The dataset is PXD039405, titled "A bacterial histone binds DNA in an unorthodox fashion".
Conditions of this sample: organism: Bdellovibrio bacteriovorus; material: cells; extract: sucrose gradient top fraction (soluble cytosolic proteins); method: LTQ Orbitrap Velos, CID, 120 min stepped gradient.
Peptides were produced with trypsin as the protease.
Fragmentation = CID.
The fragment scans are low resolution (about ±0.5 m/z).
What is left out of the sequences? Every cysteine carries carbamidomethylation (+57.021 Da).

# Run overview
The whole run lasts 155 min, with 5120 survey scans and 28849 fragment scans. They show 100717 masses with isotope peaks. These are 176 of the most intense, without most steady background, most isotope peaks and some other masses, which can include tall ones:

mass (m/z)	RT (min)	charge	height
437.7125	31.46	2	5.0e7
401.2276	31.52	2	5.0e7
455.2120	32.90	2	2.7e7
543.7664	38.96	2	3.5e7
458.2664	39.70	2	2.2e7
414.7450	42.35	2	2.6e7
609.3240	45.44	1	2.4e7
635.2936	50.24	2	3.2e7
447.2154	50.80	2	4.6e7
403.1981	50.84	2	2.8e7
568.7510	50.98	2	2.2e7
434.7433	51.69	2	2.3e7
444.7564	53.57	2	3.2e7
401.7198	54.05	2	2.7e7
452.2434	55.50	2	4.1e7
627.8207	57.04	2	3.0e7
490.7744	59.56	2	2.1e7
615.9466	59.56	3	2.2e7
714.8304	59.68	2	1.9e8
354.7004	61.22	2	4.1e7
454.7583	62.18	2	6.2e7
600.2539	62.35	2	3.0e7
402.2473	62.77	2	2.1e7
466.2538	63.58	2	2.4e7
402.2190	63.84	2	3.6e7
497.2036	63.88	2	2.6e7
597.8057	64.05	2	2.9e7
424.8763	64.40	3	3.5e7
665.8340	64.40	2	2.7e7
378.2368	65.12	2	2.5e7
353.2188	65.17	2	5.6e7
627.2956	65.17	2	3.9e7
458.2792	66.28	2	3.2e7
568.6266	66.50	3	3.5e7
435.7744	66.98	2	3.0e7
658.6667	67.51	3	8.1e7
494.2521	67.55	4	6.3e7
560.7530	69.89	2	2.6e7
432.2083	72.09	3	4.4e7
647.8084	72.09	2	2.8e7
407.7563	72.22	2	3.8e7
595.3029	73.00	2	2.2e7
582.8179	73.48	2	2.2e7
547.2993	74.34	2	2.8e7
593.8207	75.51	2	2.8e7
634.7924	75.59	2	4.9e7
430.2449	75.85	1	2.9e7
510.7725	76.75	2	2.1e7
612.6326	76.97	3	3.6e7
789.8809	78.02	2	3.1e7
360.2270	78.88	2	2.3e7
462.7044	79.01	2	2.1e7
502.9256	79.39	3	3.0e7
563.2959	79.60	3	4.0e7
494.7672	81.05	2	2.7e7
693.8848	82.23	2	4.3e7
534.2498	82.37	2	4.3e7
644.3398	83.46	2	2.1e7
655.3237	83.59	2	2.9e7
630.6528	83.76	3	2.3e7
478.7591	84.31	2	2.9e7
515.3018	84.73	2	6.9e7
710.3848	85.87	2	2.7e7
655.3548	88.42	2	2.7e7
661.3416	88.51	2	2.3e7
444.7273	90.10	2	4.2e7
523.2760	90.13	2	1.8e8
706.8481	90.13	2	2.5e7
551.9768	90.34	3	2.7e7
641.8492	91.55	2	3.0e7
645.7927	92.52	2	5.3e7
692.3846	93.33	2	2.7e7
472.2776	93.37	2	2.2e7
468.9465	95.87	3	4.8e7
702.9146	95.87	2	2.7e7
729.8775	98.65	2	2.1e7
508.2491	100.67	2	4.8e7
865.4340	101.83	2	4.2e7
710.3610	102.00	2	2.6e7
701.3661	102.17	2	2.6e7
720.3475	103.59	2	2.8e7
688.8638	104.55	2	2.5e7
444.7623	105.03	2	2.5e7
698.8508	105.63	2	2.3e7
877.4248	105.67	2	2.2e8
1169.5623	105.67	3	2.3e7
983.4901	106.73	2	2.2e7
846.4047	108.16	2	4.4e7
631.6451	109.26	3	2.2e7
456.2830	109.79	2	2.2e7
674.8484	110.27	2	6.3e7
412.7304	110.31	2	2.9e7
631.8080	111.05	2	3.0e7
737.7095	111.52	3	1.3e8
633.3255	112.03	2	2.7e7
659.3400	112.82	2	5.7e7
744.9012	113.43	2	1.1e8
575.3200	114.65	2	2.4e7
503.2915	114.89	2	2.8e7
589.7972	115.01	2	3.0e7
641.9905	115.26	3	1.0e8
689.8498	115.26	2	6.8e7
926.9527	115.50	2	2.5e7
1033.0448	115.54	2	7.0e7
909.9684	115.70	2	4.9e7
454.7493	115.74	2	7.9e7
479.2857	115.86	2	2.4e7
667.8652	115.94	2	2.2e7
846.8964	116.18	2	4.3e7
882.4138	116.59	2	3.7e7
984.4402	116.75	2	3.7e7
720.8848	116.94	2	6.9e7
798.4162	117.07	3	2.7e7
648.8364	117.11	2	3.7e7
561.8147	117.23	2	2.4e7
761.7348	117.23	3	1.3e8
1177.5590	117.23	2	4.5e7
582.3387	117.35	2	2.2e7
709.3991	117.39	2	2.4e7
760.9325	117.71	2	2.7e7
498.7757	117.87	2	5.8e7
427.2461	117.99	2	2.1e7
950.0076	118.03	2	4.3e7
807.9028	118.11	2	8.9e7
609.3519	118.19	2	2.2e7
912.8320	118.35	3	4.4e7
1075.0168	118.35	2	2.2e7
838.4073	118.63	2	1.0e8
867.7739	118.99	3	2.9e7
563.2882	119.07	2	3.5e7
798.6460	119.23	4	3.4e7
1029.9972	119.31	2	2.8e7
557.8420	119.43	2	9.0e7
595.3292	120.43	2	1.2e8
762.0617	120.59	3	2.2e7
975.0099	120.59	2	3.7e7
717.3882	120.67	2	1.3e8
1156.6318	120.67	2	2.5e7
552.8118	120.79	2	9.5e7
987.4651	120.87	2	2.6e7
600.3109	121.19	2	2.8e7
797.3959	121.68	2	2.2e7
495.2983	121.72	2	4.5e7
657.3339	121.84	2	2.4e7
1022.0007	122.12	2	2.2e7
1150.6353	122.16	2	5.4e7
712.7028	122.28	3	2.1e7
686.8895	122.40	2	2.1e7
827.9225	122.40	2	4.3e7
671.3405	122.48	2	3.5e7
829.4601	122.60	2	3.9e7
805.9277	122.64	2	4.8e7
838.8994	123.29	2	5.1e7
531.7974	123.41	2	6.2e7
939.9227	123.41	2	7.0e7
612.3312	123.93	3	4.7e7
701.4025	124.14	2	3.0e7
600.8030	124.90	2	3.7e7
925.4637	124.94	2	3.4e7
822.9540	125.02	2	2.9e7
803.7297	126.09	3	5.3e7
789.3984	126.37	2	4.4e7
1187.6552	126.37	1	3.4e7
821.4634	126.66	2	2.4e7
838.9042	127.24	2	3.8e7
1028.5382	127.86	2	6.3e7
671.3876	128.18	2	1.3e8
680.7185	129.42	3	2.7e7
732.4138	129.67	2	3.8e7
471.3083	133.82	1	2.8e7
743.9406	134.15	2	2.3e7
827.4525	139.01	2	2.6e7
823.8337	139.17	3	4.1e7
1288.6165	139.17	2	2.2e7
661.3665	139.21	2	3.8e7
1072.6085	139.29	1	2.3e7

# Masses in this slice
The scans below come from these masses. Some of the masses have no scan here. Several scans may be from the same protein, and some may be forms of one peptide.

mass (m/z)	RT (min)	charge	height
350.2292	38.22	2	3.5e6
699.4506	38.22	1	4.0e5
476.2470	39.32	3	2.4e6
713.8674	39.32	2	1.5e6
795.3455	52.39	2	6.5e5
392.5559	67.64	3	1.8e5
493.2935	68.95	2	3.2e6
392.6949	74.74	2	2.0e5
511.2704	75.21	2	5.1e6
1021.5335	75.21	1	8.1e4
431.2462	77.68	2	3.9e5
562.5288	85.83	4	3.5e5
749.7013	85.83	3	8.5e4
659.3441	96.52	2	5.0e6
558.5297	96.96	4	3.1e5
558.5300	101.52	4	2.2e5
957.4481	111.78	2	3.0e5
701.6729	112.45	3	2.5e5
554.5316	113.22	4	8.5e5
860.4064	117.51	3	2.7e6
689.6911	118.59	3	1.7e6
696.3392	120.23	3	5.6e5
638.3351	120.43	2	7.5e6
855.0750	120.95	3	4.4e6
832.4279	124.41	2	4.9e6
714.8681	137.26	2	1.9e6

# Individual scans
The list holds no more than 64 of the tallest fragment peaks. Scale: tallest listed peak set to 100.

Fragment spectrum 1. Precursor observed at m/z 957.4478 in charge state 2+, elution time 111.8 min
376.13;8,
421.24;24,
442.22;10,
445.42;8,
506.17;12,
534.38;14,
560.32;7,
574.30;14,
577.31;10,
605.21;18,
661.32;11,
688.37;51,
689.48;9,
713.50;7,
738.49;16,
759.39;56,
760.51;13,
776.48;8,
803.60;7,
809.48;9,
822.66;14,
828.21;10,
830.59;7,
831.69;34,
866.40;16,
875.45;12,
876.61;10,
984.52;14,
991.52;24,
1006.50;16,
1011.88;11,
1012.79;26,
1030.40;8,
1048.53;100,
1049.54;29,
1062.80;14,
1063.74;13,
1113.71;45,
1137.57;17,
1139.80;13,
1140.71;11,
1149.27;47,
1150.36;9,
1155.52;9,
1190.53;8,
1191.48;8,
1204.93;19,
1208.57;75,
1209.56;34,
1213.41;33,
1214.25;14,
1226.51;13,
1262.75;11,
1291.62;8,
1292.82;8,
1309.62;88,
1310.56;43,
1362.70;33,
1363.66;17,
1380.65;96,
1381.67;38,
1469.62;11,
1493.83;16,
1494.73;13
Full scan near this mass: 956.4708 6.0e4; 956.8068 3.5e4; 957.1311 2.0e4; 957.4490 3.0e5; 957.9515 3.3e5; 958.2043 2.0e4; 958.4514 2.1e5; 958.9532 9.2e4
Peak annotations: 445.42 [y4], 574.30 [y5], 688.37 [y6], 759.39 [y7], 991.52 [y9], 1048.53 [y10], 1208.57 [y11], 1309.62 [y12], 1380.65 [y13], 1493.83 [y14], 421.24 [b3], 534.38 [b4], 866.40 [b7], 1155.52 [b10], 1226.51 [b11], 1469.62 [b13], 1030.40 [y10-H2O], 1190.53 [y11-H2O], 1291.62 [y12-H2O], 738.49 [y14-H2O++], 1006.50 [b9-H2O], 1137.57 [b10-H2O], 577.31 [a5], 605.21 [b5 or y11++], 689.48 [y6 isotope], 760.51 [y7 isotope], 1049.54 [y10 isotope], 1209.56 [y11 isotope], 1292.82 [y12-H2O isotope], 1310.56 [y12 isotope], 1381.67 [y13 isotope], 1494.73 [y14 isotope]
ID: YAWIATCGTMANENALK, 0.99

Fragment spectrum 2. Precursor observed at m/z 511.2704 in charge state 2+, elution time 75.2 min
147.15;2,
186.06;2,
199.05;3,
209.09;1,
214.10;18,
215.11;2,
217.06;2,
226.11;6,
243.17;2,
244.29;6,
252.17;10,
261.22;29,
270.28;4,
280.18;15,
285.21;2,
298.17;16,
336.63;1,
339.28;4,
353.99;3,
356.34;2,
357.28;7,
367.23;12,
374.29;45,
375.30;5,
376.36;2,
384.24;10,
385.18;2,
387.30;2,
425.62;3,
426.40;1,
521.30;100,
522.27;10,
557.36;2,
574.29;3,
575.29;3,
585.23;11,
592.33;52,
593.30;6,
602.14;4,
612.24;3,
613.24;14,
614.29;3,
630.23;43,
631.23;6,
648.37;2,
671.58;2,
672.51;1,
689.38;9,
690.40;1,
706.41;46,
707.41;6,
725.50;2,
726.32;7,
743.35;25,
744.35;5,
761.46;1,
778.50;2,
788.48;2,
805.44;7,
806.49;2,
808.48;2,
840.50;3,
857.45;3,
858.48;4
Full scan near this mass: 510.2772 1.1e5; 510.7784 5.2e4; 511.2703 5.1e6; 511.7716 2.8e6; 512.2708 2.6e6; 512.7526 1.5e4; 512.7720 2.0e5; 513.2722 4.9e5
Peak annotations: 147.15 [y1], 261.22 [y2], 374.29 [y3], 521.30 [y4], 592.33 [y5], 706.41 [y6], 805.44 [y7], 217.06 [b2], 648.37 [b6], 243.17 [y2-H2O], 357.28 [y3-NH3], 574.29 [y5-H2O], 575.29 [y5-NH3], 689.38 [y6-NH3], 199.05 [b2-H2O], 298.17 [b3-H2O], 630.23 [b6-H2O], 743.35 [b7-H2O], 857.45 [b8-H2O], 858.48 [b8-NH3], 375.30 [y3 isotope], 522.27 [y4 isotope], 593.30 [y5 isotope], 690.40 [y6-NH3 isotope], 707.41 [y6 isotope], 806.49 [y7 isotope]
ID: ESVNAFLNK, 0.99

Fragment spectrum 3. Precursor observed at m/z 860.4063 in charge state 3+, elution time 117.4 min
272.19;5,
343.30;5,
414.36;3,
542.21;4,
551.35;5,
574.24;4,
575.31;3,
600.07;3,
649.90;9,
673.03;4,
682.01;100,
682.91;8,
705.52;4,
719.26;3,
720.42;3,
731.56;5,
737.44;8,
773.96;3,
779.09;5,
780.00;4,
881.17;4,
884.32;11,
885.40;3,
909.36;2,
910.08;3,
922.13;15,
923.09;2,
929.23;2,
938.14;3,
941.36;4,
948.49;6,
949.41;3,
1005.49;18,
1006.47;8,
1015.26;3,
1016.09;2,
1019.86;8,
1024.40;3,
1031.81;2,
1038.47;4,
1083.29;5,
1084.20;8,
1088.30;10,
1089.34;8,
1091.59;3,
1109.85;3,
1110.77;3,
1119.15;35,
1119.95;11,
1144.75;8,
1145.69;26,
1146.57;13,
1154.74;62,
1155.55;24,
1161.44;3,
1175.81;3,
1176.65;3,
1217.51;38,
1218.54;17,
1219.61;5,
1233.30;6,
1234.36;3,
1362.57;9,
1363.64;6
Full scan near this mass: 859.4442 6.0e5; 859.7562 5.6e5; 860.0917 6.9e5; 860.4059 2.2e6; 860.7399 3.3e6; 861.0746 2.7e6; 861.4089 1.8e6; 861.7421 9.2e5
Peak annotations: 272.19 [y2], 343.30 [y3], 414.36 [y4], 542.21 [y5], 705.52 [y6], 948.49 [y9], 1005.49 [y10], 1362.57 [y13], 682.01 [y13++], 922.13 [y17++], 551.35 [b5], 884.32 [b8], 941.36 [b9], 1088.30 [b10], 1217.51 [b11], 731.56 [b13++], 909.36 [b17++], 938.14 [b18++], 1119.15 [b21++], 1154.74 [b22++], 719.26 [b7-H2O], 1145.69 [b22-H2O++], 885.40 [b8 isotope], 949.41 [y9 isotope], 1006.47 [y10 isotope], 1089.34 [b10 isotope], 1218.54 [b11 isotope], 1363.64 [y13 isotope]
ID: HEGNISVFGFEPM(ox)LGEGGYQAAPR, 0.99

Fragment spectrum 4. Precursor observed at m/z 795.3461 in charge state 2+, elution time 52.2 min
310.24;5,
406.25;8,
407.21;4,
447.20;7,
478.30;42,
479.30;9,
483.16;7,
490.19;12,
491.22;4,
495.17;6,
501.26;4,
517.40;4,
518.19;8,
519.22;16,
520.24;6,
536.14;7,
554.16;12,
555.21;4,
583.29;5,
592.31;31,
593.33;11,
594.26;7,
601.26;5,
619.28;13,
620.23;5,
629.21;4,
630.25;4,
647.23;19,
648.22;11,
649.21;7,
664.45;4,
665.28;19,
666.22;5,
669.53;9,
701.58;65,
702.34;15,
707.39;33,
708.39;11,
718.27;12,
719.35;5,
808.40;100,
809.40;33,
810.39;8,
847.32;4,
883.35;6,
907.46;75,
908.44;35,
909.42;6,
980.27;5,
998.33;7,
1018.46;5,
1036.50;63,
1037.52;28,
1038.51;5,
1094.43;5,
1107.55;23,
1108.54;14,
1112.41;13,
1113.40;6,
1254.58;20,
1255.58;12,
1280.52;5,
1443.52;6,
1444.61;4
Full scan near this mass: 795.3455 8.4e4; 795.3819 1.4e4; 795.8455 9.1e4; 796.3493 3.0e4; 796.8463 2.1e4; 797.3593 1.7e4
Peak annotations: 310.24 [y2], 478.30 [y4], 592.31 [y5], 707.39 [y6], 808.40 [y7], 907.46 [y8], 1036.50 [y9], 519.22 [y9++], 1107.55 [y10], 1254.58 [y11], 701.58 [y12++], 483.16 [b4], 554.16 [b5], 883.35 [b8], 998.33 [b9], 1112.41 [b10], 1280.52 [b12], 1443.52 [b13], 1018.46 [y9-H2O], 536.14 [b5-H2O], 665.28 [b6-H2O], 1094.43 [b10-H2O], 479.30 [y4 isotope], 555.21 [b5 isotope], 593.33 [y5 isotope], 708.39 [y6 isotope], 809.40 [y7 isotope], 908.44 [y8 isotope], 1037.52 [y9 isotope], 1108.54 [y10 isotope], 1113.40 [b10 isotope], 1255.58 [y11 isotope], 1444.61 [b13 isotope]
ID: STM(ox)M(ox)AEVTDNPAYK, 0.99

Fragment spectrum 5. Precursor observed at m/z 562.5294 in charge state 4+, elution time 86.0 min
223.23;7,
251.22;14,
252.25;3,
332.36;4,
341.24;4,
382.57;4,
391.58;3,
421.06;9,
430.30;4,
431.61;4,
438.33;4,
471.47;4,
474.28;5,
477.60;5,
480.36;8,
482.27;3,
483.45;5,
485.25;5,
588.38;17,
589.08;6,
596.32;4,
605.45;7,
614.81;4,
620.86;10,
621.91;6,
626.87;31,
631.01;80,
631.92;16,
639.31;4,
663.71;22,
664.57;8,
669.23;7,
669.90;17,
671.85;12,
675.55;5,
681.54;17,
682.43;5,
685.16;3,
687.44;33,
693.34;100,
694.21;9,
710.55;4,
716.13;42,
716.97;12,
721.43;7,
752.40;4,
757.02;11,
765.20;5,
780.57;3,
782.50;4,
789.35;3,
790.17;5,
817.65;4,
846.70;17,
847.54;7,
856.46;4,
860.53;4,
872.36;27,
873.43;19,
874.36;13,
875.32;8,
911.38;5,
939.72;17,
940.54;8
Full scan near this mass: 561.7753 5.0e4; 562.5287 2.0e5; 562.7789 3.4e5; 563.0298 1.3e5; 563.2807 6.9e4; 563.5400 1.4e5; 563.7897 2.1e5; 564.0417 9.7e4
Peak annotations: 332.36 [y3], 681.54 [y6], 782.50 [y7], 631.01 [y11++], 421.06 [y11+++], 687.44 [y12++], 716.13 [y13++], 846.70 [y16++], 588.38 [y17+++], 939.72 [y18++], 626.87 [y18+++], 693.34 [y20+++], 485.25 [b5], 682.43 [y6 isotope]
ID: GIAQDAGGM(ox)GLM(ox)IAFTPHDGKK, 0.99

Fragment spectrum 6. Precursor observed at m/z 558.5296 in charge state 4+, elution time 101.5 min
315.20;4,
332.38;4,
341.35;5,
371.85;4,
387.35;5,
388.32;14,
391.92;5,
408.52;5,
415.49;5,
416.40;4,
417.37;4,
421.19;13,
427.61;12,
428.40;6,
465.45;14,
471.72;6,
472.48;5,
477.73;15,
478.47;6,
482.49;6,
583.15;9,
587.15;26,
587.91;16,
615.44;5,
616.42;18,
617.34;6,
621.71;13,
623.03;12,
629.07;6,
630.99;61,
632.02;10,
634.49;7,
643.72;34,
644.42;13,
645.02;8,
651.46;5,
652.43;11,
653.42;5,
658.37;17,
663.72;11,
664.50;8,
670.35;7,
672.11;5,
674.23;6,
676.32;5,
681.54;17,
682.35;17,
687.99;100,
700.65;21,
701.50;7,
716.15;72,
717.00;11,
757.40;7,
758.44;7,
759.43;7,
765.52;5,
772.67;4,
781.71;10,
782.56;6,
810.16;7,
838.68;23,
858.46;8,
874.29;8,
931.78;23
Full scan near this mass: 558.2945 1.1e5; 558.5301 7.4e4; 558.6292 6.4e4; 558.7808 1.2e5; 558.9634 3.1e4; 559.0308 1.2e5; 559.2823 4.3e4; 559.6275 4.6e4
Relative to scan 5, this peptide measures about 16.00 Da lighter. Shared peaks include scan 5's y6, y11++, y11+++ and y13++. Moved by the same mass, divided by the ion's charge: that scan's y16++ to 838.68, y17+++ to 583.15, y18++ to 931.78.
Peak annotations: 681.54 [y6], 465.45 [y8++], 630.99 [y11++], 421.19 [y11+++], 716.15 [y13++], 781.71 [y14++], 838.68 [y16++], 583.15 [y17+++], 931.78 [y18++], 670.35 [b8], 858.46 [b10], 616.42 [b13++]
ID: GIAQDAGGMGLM(ox)IAFTPHDGKK, 0.95; alternatively GIAQDAGGM(ox)GLMIAFTPHDGKK, 0.05
Positional isomers that this scan does not fully resolve.

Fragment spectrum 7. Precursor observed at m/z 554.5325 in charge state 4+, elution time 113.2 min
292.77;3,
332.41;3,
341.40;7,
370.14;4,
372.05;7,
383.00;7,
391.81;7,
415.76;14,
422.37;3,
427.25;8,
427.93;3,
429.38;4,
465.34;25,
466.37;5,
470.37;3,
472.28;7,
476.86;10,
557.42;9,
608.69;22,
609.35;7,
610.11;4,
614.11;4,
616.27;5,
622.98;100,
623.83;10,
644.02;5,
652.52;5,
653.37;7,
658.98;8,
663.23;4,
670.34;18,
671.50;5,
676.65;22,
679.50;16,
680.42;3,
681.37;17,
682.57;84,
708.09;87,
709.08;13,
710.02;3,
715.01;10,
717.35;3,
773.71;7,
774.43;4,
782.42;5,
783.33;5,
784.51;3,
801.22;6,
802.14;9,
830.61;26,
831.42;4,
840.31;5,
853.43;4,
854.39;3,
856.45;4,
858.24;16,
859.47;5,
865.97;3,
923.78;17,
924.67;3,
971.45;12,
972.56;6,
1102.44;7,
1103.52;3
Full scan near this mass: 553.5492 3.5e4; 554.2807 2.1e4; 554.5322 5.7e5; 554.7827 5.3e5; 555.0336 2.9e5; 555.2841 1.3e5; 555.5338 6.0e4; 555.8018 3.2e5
Relative to scan 6, the neutral mass is about 15.99 Da lighter. Recurring here: that scan's b8, b10, y6 and y8++. Shifted by that mass, divided by the ion's charge: that scan's b13++ to 608.69, y11++ to 622.98, y11+++ to 415.76, y13++ to 708.09, y16++ to 830.61.
Peak annotations: 681.37 [y6], 782.42 [y7], 465.34 [y8++], 557.42 [y10++], 622.98 [y11++], 415.76 [y11+++], 679.50 [y12++], 708.09 [y13++], 802.14 [y15++], 830.61 [y16++], 865.97 [y17++], 923.78 [y18++], 658.98 [y19+++], 682.57 [y20+++], 370.14 [b4], 670.34 [b8], 858.24 [b10], 971.45 [b11], 1102.44 [b12], 608.69 [b13++], 717.35 [b15++], 840.31 [b10-H2O], 671.50 [b8 isotope], 972.56 [b11 isotope], 1103.52 [b12 isotope]
ID: GIAQDAGGMGLMIAFTPHDGKK, 0.99

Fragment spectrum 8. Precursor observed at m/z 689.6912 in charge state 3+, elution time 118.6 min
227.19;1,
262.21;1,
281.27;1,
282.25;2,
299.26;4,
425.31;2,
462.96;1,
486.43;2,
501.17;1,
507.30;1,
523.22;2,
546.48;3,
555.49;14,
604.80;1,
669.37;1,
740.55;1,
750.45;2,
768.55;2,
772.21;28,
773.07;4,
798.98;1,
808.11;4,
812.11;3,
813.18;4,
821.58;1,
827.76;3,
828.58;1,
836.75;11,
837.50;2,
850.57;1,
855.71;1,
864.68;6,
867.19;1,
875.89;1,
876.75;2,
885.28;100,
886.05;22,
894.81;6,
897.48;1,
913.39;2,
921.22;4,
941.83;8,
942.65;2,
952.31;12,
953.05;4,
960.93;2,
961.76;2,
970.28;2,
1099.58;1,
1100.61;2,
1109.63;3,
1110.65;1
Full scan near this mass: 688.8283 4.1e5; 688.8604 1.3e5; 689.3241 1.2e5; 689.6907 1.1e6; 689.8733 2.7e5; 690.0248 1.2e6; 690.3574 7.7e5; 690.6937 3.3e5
Peak annotations: 772.21 [y12++], 836.75 [y13++], 885.28 [y14++], 941.83 [y15++], 970.28 [y16++], 299.26 [b3], 282.25 [b3-NH3], 952.31 [b16-H2O++]
ID: QGLPEYNEVLRVPFYDK, 0.99

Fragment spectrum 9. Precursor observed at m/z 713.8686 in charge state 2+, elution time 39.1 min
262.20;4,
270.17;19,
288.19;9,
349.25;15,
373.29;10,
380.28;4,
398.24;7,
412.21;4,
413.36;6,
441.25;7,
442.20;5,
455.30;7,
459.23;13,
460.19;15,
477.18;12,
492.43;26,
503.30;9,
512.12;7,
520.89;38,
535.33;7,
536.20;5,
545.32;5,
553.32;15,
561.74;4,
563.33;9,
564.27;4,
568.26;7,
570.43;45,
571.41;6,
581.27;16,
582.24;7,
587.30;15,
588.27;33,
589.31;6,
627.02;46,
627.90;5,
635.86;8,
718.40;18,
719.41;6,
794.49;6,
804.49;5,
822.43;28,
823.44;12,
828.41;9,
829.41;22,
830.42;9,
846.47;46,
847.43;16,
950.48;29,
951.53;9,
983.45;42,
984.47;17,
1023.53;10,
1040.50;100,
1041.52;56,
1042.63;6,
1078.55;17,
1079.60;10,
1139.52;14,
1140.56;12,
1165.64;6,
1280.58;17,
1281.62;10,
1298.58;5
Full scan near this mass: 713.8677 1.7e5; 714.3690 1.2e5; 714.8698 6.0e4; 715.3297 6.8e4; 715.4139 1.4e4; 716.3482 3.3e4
Peak annotations: 262.20 [y2], 349.25 [y3], 477.18 [y4], 718.40 [y6], 846.47 [y7], 983.45 [y8], 492.43 [y8++], 1040.50 [y9], 520.89 [y9++], 1139.52 [y10], 570.43 [y10++], 627.02 [y11++], 288.19 [b3], 581.27 [b6], 822.43 [b8], 950.48 [b9], 1078.55 [b10], 1165.64 [b11], 1280.58 [b12], 459.23 [y4-H2O], 460.19 [y4-NH3], 587.30 [y5-H2O], 588.27 [y5-NH3], 828.41 [y7-H2O], 829.41 [y7-NH3], 1023.53 [y9-NH3], 270.17 [b3-H2O], 563.33 [b6-H2O], 804.49 [b8-H2O], 553.32 [a6], 794.49 [a8], 582.24 [b6 isotope], 589.31 [y5-NH3 isotope], 719.41 [y6 isotope], 823.44 [b8 isotope], 830.42 [y7-NH3 isotope], 847.43 [y7 isotope], 951.53 [b9 isotope], 984.47 [y8 isotope], 1041.52 [y9 isotope], 1079.60 [b10 isotope], 1140.56 [y10 isotope], 1281.62 [b12 isotope]
ID: SSLVGHQIQQSDK, 0.99

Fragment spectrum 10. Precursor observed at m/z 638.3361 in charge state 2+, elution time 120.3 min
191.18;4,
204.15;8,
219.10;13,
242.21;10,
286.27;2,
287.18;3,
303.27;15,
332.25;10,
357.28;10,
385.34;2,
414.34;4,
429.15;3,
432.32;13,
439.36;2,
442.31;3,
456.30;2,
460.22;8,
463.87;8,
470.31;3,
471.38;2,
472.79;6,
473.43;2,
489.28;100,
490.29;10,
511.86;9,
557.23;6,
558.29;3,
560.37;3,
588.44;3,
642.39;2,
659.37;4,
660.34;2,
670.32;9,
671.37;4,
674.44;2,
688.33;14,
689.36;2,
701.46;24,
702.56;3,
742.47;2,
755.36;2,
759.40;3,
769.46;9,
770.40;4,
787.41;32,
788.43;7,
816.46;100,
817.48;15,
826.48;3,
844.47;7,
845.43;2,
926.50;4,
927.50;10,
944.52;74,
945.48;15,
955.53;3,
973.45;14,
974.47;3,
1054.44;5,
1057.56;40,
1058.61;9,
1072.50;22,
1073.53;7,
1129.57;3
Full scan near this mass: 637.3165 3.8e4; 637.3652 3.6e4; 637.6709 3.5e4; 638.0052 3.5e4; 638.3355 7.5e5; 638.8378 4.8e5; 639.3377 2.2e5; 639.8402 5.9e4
Peak annotations: 204.15 [y2], 303.27 [y3], 432.32 [y4], 489.28 [y5], 588.44 [y6], 701.46 [y7], 816.46 [y8], 944.52 [y9], 472.79 [y9++], 1057.56 [y10], 219.10 [b2], 332.25 [b3], 460.22 [b4], 688.33 [b6], 787.41 [b7], 844.47 [b8], 973.45 [b9], 1072.50 [b10], 1129.57 [b11], 414.34 [y4-H2O], 926.50 [y9-H2O], 927.50 [y9-NH3], 442.31 [b4-H2O], 557.23 [b5-H2O], 670.32 [b6-H2O], 769.46 [b7-H2O], 826.48 [b8-H2O], 955.53 [b9-H2O], 1054.44 [b10-H2O], 191.18 [a2], 759.40 [a7], 490.29 [y5 isotope], 689.36 [b6 isotope], 702.56 [y7 isotope], 788.43 [b7 isotope], 817.48 [y8 isotope], 845.43 [b8 isotope], 945.48 [y9 isotope], 974.47 [b9 isotope], 1058.61 [y10 isotope], 1073.53 [b10 isotope]
ID: SMIQDLVGEVGK, 0.99

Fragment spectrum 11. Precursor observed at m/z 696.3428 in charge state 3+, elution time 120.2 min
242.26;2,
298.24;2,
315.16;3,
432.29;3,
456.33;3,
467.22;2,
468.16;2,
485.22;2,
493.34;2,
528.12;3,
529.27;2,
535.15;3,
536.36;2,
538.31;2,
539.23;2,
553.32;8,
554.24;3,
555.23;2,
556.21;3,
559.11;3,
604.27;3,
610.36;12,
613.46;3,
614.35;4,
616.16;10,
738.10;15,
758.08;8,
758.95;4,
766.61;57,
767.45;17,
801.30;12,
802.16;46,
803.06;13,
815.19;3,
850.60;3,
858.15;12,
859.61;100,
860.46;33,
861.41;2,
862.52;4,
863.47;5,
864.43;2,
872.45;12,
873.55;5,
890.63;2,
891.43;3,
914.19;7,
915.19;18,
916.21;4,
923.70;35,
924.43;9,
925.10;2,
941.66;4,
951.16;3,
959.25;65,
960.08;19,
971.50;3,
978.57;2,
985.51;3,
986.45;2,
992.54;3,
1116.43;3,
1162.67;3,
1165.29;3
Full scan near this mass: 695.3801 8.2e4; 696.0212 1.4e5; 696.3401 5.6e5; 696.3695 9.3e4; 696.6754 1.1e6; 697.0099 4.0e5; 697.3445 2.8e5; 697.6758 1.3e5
Against scan 7, the neutral mass is about 128.09 Da lighter. Shared peaks include that scan's b10 and b11. Shifted by that mass, divided by the ion's charge: that scan's b4 to 242.26 (b3 here), y6 to 553.32 (y5 here), y15++ to 738.10 (y14++ here), y16++ to 766.61 (y15++ here), y17++ to 802.16 (y16++ here).
Peak annotations: 456.33 [y4], 553.32 [y5], 872.45 [y8], 985.51 [y9], 1116.43 [y10], 738.10 [y14++], 766.61 [y15++], 802.16 [y16++], 859.61 [y17++], 923.70 [y18++], 616.16 [y18+++], 959.25 [y19++], 242.26 [b3], 485.22 [b5], 556.21 [b6], 858.15 [b10], 971.50 [b11], 468.16 [b5-NH3], 538.31 [b6-H2O], 801.30 [y7 or b9], 554.24 [y5 isotope], 873.55 [y8 isotope]
ID: GIAQDAGGMGLMIAFTPHDGK, 0.99

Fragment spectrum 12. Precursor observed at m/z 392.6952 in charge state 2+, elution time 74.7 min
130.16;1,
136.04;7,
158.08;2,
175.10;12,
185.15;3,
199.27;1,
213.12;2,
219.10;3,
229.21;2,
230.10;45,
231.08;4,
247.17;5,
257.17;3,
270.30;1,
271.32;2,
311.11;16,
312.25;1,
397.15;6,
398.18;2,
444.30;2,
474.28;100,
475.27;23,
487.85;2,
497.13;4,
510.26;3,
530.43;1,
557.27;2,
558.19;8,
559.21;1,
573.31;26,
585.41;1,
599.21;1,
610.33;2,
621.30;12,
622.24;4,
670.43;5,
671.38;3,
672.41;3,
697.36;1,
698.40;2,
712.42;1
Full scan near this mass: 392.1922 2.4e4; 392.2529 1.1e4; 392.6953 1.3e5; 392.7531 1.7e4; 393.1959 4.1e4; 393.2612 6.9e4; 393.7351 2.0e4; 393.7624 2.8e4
Peak annotations: no assignments
ID: not identified

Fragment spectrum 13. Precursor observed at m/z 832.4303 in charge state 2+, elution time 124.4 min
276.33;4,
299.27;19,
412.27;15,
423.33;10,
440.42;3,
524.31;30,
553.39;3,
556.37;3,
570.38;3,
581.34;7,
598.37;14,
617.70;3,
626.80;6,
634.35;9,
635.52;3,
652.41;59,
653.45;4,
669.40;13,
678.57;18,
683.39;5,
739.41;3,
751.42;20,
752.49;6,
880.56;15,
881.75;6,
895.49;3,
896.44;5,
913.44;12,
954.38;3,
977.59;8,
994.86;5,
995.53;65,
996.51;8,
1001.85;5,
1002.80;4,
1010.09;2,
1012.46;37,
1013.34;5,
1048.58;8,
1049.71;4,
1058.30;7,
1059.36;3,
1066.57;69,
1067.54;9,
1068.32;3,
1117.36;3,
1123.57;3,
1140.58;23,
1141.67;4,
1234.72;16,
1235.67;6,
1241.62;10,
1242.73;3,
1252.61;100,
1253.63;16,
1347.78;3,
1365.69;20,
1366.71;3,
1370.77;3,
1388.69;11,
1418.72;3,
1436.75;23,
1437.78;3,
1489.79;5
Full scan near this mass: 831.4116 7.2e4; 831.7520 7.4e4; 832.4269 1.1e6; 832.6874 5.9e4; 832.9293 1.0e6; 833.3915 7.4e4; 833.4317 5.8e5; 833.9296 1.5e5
Peak annotations: 276.33 [y2], 423.33 [y3], 524.31 [y4], 652.41 [y5], 751.42 [y6], 880.56 [y7], 995.53 [y8], 1066.57 [y9], 1252.61 [y10], 626.80 [y10++], 1365.69 [y11], 683.39 [y11++], 1436.75 [y12], 299.27 [b3], 412.27 [b4], 598.37 [b5], 669.40 [b6], 913.44 [b8], 1012.46 [b9], 1140.58 [b10], 1241.62 [b11], 1388.69 [b12], 1489.79 [b13], 634.35 [y5-H2O], 977.59 [y8-H2O], 1048.58 [y9-H2O], 1347.78 [y11-H2O], 1418.72 [y12-H2O], 581.34 [b5-NH3], 895.49 [b8-H2O], 896.44 [b8-NH3], 1123.57 [b10-NH3], 1370.77 [b12-H2O], 570.38 [a5], 635.52 [y5-H2O isotope], 653.45 [y5 isotope], 752.49 [y6 isotope], 881.75 [y7 isotope], 996.51 [y8 isotope], 1013.34 [b9 isotope], 1049.71 [y9-H2O isotope], 1067.54 [y9 isotope], 1141.67 [b10 isotope], 1242.73 [b11 isotope], 1253.63 [y10 isotope], 1366.71 [y11 isotope], 1437.78 [y12 isotope]
ID: NIAIWADEVQTFTR, 0.99

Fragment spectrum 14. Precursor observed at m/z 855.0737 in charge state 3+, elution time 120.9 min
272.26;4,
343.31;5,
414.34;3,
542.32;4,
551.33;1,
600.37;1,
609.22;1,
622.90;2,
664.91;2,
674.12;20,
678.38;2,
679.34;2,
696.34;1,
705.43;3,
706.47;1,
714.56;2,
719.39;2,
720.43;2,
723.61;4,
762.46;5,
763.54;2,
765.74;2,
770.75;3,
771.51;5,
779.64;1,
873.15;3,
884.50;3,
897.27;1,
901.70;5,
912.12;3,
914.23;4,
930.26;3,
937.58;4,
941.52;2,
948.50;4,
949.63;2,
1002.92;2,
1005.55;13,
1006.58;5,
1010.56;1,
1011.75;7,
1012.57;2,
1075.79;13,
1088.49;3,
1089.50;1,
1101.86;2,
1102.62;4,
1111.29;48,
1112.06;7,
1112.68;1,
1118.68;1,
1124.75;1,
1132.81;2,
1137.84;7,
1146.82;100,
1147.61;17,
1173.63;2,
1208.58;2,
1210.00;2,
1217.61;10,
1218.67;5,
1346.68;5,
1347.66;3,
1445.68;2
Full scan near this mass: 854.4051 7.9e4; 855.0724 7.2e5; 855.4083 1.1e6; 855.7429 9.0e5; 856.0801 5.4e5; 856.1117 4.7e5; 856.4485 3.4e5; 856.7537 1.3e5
Against scan 3, the neutral mass is about 16.00 Da lighter. Shared peaks include that scan's b11, y2, y3, y4, y5, y6, y9 and y10. Moved by the same mass, divided by the ion's charge: that scan's b13++ to 723.61, b17++ to 901.70, b18++ to 930.26, b21++ to 1111.29, b22++ to 1146.82.
Peak annotations: 272.26 [y2], 343.31 [y3], 414.34 [y4], 542.32 [y5], 705.43 [y6], 762.46 [y7], 948.50 [y9], 1005.55 [y10], 1346.68 [y13], 674.12 [y13++], 914.23 [y17++], 551.33 [b5], 884.50 [b8], 941.52 [b9], 1088.49 [b10], 1217.61 [b11], 1445.68 [b13], 723.61 [b13++], 873.15 [b16++], 901.70 [b17++], 930.26 [b18++], 1011.75 [b19++], 1075.79 [b20++], 1111.29 [b21++], 1146.82 [b22++], 664.91 [y13-H2O++], 706.47 [y6 isotope], 763.54 [y7 isotope], 949.63 [y9 isotope], 1006.58 [y10 isotope], 1089.50 [b10 isotope], 1218.67 [b11 isotope], 1347.66 [y13 isotope]
ID: HEGNISVFGFEPMLGEGGYQAAPR, 0.99

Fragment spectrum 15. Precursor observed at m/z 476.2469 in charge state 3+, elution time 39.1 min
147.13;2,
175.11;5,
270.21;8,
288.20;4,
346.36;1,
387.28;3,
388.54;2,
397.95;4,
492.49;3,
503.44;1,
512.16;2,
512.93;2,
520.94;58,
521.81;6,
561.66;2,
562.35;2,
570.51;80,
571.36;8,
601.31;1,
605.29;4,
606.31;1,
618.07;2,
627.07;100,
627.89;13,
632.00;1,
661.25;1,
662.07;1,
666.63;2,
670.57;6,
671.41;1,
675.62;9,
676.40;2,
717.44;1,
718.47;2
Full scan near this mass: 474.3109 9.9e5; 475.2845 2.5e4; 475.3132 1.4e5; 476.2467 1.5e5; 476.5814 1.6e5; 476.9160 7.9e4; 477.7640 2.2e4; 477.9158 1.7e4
The same neutral mass as scan 9, in a different charge state and at about the same time. Shared peaks include scan 9's b3, y8++, y9++, y10++ and y11++.
Peak annotations: 605.29 [y5], 492.49 [y8++], 520.94 [y9++], 570.51 [y10++], 627.07 [y11++], 670.57 [y12++], 175.11 [b2], 288.20 [b3], 387.28 [b4], 618.07 [y11-H2O++], 270.21 [b3-H2O], 606.31 [y5 isotope]
ID: SSLVGHQIQQSDK, 0.99

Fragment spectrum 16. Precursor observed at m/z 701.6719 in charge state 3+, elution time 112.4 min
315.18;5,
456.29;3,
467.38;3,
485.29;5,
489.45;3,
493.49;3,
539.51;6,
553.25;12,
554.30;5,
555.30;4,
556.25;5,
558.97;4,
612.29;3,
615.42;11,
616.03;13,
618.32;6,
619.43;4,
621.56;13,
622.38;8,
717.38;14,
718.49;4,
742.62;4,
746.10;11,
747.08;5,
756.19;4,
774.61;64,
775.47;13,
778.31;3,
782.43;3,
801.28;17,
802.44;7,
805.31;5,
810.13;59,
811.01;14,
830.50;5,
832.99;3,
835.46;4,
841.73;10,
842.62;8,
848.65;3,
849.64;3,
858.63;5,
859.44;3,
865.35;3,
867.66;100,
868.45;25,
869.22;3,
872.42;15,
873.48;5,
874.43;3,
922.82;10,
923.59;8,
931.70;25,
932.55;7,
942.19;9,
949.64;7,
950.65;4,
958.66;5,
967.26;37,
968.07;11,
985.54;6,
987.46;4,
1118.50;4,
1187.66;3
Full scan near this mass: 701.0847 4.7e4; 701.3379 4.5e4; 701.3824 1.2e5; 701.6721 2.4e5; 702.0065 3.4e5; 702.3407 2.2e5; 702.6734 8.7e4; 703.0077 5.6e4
Compared with scan 11, this peptide measures about 15.99 Da heavier. The peaks in common include scan 11's b6, y4, y5, y8 and y9. Shifted by that mass, divided by the ion's charge: scan 11's b11 to 987.46, y14++ to 746.10, y15++ to 774.61, y16++ to 810.13, y17++ to 867.66.
Peak annotations: 456.29 [y4], 553.25 [y5], 801.28 [y7], 872.42 [y8], 985.54 [y9], 558.97 [y10++], 615.42 [y11++], 717.38 [y13++], 746.10 [y14++], 774.61 [y15++], 810.13 [y16++], 867.66 [y17++], 931.70 [y18++], 621.56 [y18+++], 967.26 [y19++], 556.25 [b6], 987.46 [b11], 1118.50 [b12], 922.82 [y18-H2O++ or y18-NH3++], 554.30 [y5 isotope], 802.44 [y7 isotope], 873.48 [y8 isotope]
ID: GIAQDAGGM(ox)GLMIAFTPHDGK, 0.98

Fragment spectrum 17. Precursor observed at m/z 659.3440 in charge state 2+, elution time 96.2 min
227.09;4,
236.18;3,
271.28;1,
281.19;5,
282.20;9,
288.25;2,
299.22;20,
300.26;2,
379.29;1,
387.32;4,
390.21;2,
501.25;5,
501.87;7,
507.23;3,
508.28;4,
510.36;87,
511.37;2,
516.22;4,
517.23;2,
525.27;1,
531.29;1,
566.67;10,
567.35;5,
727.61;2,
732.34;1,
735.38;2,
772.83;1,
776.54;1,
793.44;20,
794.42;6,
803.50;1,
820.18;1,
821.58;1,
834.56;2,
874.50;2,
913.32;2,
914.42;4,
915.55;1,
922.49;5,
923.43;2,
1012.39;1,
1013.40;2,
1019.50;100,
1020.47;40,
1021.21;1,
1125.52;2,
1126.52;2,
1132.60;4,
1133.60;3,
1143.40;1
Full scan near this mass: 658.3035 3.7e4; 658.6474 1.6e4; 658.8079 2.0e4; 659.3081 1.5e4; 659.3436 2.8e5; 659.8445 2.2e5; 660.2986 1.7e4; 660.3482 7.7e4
Relative to scan 8, the neutral mass is about 749.38 Da lighter. Recurring here: that scan's b3. Moved by the same mass, divided by the ion's charge: scan 8's y14++ to 510.36 (y8++ here), y15++ to 566.67 (y9++ here).
Peak annotations: 288.25 [y2], 387.32 [y3], 516.22 [y4], 793.44 [y6], 922.49 [y7], 1019.50 [y8], 510.36 [y8++], 1132.60 [y9], 566.67 [y9++], 299.22 [b3], 525.27 [b5], 501.25 [y8-H2O++], 281.19 [b3-H2O], 282.20 [b3-NH3], 507.23 [b5-H2O], 508.28 [b5-NH3], 913.32 [b8-H2O], 914.42 [b8-NH3], 517.23 [y4 isotope], 794.42 [y6 isotope], 915.55 [b8-NH3 isotope], 923.43 [y7 isotope], 1020.47 [y8 isotope], 1133.60 [y9 isotope]
ID: QGLPEYNEVLR, 0.99

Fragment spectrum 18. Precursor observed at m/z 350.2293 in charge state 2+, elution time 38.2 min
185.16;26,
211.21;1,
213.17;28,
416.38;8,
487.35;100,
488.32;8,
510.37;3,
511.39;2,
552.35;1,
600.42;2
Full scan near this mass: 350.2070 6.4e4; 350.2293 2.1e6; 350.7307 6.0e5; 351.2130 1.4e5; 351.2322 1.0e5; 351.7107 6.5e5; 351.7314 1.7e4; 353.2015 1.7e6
Peak annotations: 416.38 [y4], 487.35 [y5], 213.17 [b2], 185.16 [a2], 488.32 [y5 isotope]
ID: VIAAAVR, 0.99

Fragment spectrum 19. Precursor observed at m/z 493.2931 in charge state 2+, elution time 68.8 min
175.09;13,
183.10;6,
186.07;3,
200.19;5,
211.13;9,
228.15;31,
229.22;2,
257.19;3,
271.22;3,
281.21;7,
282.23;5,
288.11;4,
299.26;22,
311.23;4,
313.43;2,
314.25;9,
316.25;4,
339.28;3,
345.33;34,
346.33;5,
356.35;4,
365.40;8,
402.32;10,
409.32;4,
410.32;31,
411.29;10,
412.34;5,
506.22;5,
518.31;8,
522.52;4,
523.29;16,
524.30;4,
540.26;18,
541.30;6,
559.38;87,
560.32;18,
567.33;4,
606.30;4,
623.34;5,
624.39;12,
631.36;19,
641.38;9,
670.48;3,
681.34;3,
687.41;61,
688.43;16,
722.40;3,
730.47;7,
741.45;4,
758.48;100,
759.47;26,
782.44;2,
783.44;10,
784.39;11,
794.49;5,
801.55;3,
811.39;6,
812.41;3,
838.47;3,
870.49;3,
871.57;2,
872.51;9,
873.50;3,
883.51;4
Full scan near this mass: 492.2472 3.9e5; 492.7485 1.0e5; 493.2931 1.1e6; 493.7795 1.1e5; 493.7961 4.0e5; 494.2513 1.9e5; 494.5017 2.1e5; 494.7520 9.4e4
Peak annotations: 175.09 [y1], 345.33 [y3], 559.38 [y5], 687.41 [y6], 758.48 [y7], 872.51 [y8], 228.15 [b2], 299.26 [b3], 540.26 [b5], 641.38 [b6], 811.39 [b8], 741.45 [y7-NH3], 211.13 [b2-NH3], 281.21 [b3-H2O], 409.32 [b4-H2O], 523.29 [b5-NH3], 623.34 [b6-H2O], 624.39 [b6-NH3], 681.34 [b7-NH3], 794.49 [b8-NH3], 200.19 [a2], 524.30 [b5-NH3 isotope], 560.32 [y5 isotope], 688.43 [y6 isotope], 759.47 [y7 isotope], 812.41 [b8 isotope], 873.50 [y8 isotope]
ID: LNAQITGIR, 0.99

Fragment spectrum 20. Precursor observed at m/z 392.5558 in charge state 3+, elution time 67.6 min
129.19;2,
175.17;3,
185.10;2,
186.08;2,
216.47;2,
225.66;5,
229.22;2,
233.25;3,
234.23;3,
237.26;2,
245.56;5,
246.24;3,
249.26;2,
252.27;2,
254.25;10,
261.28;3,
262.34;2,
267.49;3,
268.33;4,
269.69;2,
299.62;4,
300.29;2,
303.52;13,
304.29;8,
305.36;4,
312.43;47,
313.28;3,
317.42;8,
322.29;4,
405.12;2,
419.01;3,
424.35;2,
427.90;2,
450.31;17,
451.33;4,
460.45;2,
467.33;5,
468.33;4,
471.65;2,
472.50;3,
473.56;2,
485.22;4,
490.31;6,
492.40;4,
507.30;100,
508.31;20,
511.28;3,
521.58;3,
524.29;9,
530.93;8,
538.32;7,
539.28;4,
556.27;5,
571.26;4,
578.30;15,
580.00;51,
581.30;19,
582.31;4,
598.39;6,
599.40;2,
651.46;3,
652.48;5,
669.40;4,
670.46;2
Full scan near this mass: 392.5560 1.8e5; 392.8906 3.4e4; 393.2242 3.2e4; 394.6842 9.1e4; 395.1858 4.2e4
Peak annotations: 175.17 [y1], 322.29 [y2], 450.31 [y3], 507.30 [y4], 254.25 [y4++], 578.30 [y5], 524.29 [y9++], 485.22 [b4], 598.39 [b5], 669.40 [b6], 467.33 [b4-H2O], 229.22 [a2], 451.33 [y3 isotope], 508.31 [y4 isotope], 599.40 [b5 isotope], 670.46 [b6 isotope]
ID: QKIDLAGQFR, 0.99

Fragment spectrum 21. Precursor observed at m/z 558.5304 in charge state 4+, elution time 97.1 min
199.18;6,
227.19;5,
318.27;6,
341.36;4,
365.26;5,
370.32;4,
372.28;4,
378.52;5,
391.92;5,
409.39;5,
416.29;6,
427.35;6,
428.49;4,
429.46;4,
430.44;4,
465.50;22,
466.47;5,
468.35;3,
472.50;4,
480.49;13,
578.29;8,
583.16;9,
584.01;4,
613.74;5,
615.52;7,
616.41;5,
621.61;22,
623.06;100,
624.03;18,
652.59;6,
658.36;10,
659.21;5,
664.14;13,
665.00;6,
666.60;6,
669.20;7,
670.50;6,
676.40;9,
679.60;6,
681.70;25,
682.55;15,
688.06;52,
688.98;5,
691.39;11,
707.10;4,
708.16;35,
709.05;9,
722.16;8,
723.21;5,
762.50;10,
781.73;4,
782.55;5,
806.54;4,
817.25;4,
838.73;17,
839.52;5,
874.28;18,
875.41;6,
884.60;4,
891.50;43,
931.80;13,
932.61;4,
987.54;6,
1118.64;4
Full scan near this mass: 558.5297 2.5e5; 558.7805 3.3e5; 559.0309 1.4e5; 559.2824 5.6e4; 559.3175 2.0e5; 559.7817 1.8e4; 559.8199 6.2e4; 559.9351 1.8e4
Same precursor as scan 6, but 4 min earlier. A modification may sit on another residue here, which would move the fragments between the two sites. The peaks in common include scan 6's y8++, y16++, y17+++ and y18++.
Peak annotations: 782.55 [y7], 465.50 [y8++], 623.06 [y11++], 679.60 [y12++], 708.16 [y13++], 838.73 [y16++], 583.16 [y17+++], 931.80 [y18++], 621.61 [y18+++], 664.14 [y19+++], 688.06 [y20+++], 370.32 [b4], 817.25 [b9], 987.54 [b11], 1118.64 [b12], 874.28 [b10 or y17++]
ID: GIAQDAGGM(ox)GLMIAFTPHDGKK, 0.98

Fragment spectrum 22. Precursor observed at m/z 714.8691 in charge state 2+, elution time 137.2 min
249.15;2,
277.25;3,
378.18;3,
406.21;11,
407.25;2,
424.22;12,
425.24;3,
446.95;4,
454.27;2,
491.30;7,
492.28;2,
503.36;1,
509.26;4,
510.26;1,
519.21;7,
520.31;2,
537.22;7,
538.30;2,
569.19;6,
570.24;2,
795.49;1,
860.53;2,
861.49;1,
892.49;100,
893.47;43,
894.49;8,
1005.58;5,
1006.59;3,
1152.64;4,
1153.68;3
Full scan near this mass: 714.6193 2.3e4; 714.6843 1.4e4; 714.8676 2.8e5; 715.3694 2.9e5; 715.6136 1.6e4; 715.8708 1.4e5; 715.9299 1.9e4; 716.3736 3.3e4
Peak annotations: 454.27 [y3], 569.19 [y4], 892.49 [y7], 446.95 [y7++], 1005.58 [y8], 1152.64 [y9], 277.25 [b2], 424.22 [b3], 537.22 [b4], 860.53 [b7], 406.21 [b3-H2O], 519.21 [b4-H2O], 249.15 [a2], 509.26 [a4], 407.25 [b3-H2O isotope], 425.24 [b3 isotope], 538.30 [b4 isotope], 570.24 [y4 isotope], 861.49 [b7 isotope], 893.47 [y7 isotope], 1006.59 [y8 isotope], 1153.68 [y9 isotope]
ID: EFFIPLLDFCK, 0.99

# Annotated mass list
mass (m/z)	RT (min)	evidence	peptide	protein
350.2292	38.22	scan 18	VIAAAVR	argD
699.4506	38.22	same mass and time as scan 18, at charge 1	VIAAAVR	argD
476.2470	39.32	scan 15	SSLVGHQIQQSDK	argD
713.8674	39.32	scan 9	SSLVGHQIQQSDK	argD
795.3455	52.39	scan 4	STM(ox)M(ox)AEVTDNPAYK	argD
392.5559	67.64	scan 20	QKIDLAGQFR	argD
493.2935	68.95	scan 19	LNAQITGIR	argD
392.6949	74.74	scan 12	not assigned	-
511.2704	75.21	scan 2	ESVNAFLNK	argD
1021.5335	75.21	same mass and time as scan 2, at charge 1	ESVNAFLNK	argD
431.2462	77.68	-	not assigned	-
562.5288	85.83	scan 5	GIAQDAGGM(ox)GLM(ox)IAFTPHDGKK	argD
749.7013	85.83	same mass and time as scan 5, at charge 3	GIAQDAGGM(ox)GLM(ox)IAFTPHDGKK	argD
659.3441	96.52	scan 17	QGLPEYNEVLR	argD
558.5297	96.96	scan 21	GIAQDAGGM(ox)GLMIAFTPHDGKK	argD
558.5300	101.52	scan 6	GIAQDAGGMGLM(ox)IAFTPHDGKK (site uncertain)	argD
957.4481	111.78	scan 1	YAWIATCGTMANENALK	argD
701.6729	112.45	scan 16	GIAQDAGGM(ox)GLMIAFTPHDGK	argD
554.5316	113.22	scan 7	GIAQDAGGMGLMIAFTPHDGKK	argD
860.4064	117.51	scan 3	HEGNISVFGFEPM(ox)LGEGGYQAAPR	argD
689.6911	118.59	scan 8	QGLPEYNEVLRVPFYDK	argD
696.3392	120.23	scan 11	GIAQDAGGMGLMIAFTPHDGK	argD
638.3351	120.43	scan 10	SMIQDLVGEVGK	argD
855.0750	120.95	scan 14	HEGNISVFGFEPMLGEGGYQAAPR	argD
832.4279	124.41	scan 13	NIAIWADEVQTFTR	argD
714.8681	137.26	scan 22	EFFIPLLDFCK	argD

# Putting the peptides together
- Scans 1, 2, 3, 4, 5, 6, 7, 8, 9, 10, 11, 13, 14, 15, 16, 17, 18, 19, 20, 21 and 22: 15 peptides of Acetylornithine/succinyldiaminopimelate aminotransferase (argD, Q6MRF9). These scans cover residues 2-14, 17-37, 49-58, 104-110, 147-163, 186-216, 236-270, 273-286 and 382-412 of its 458 residues.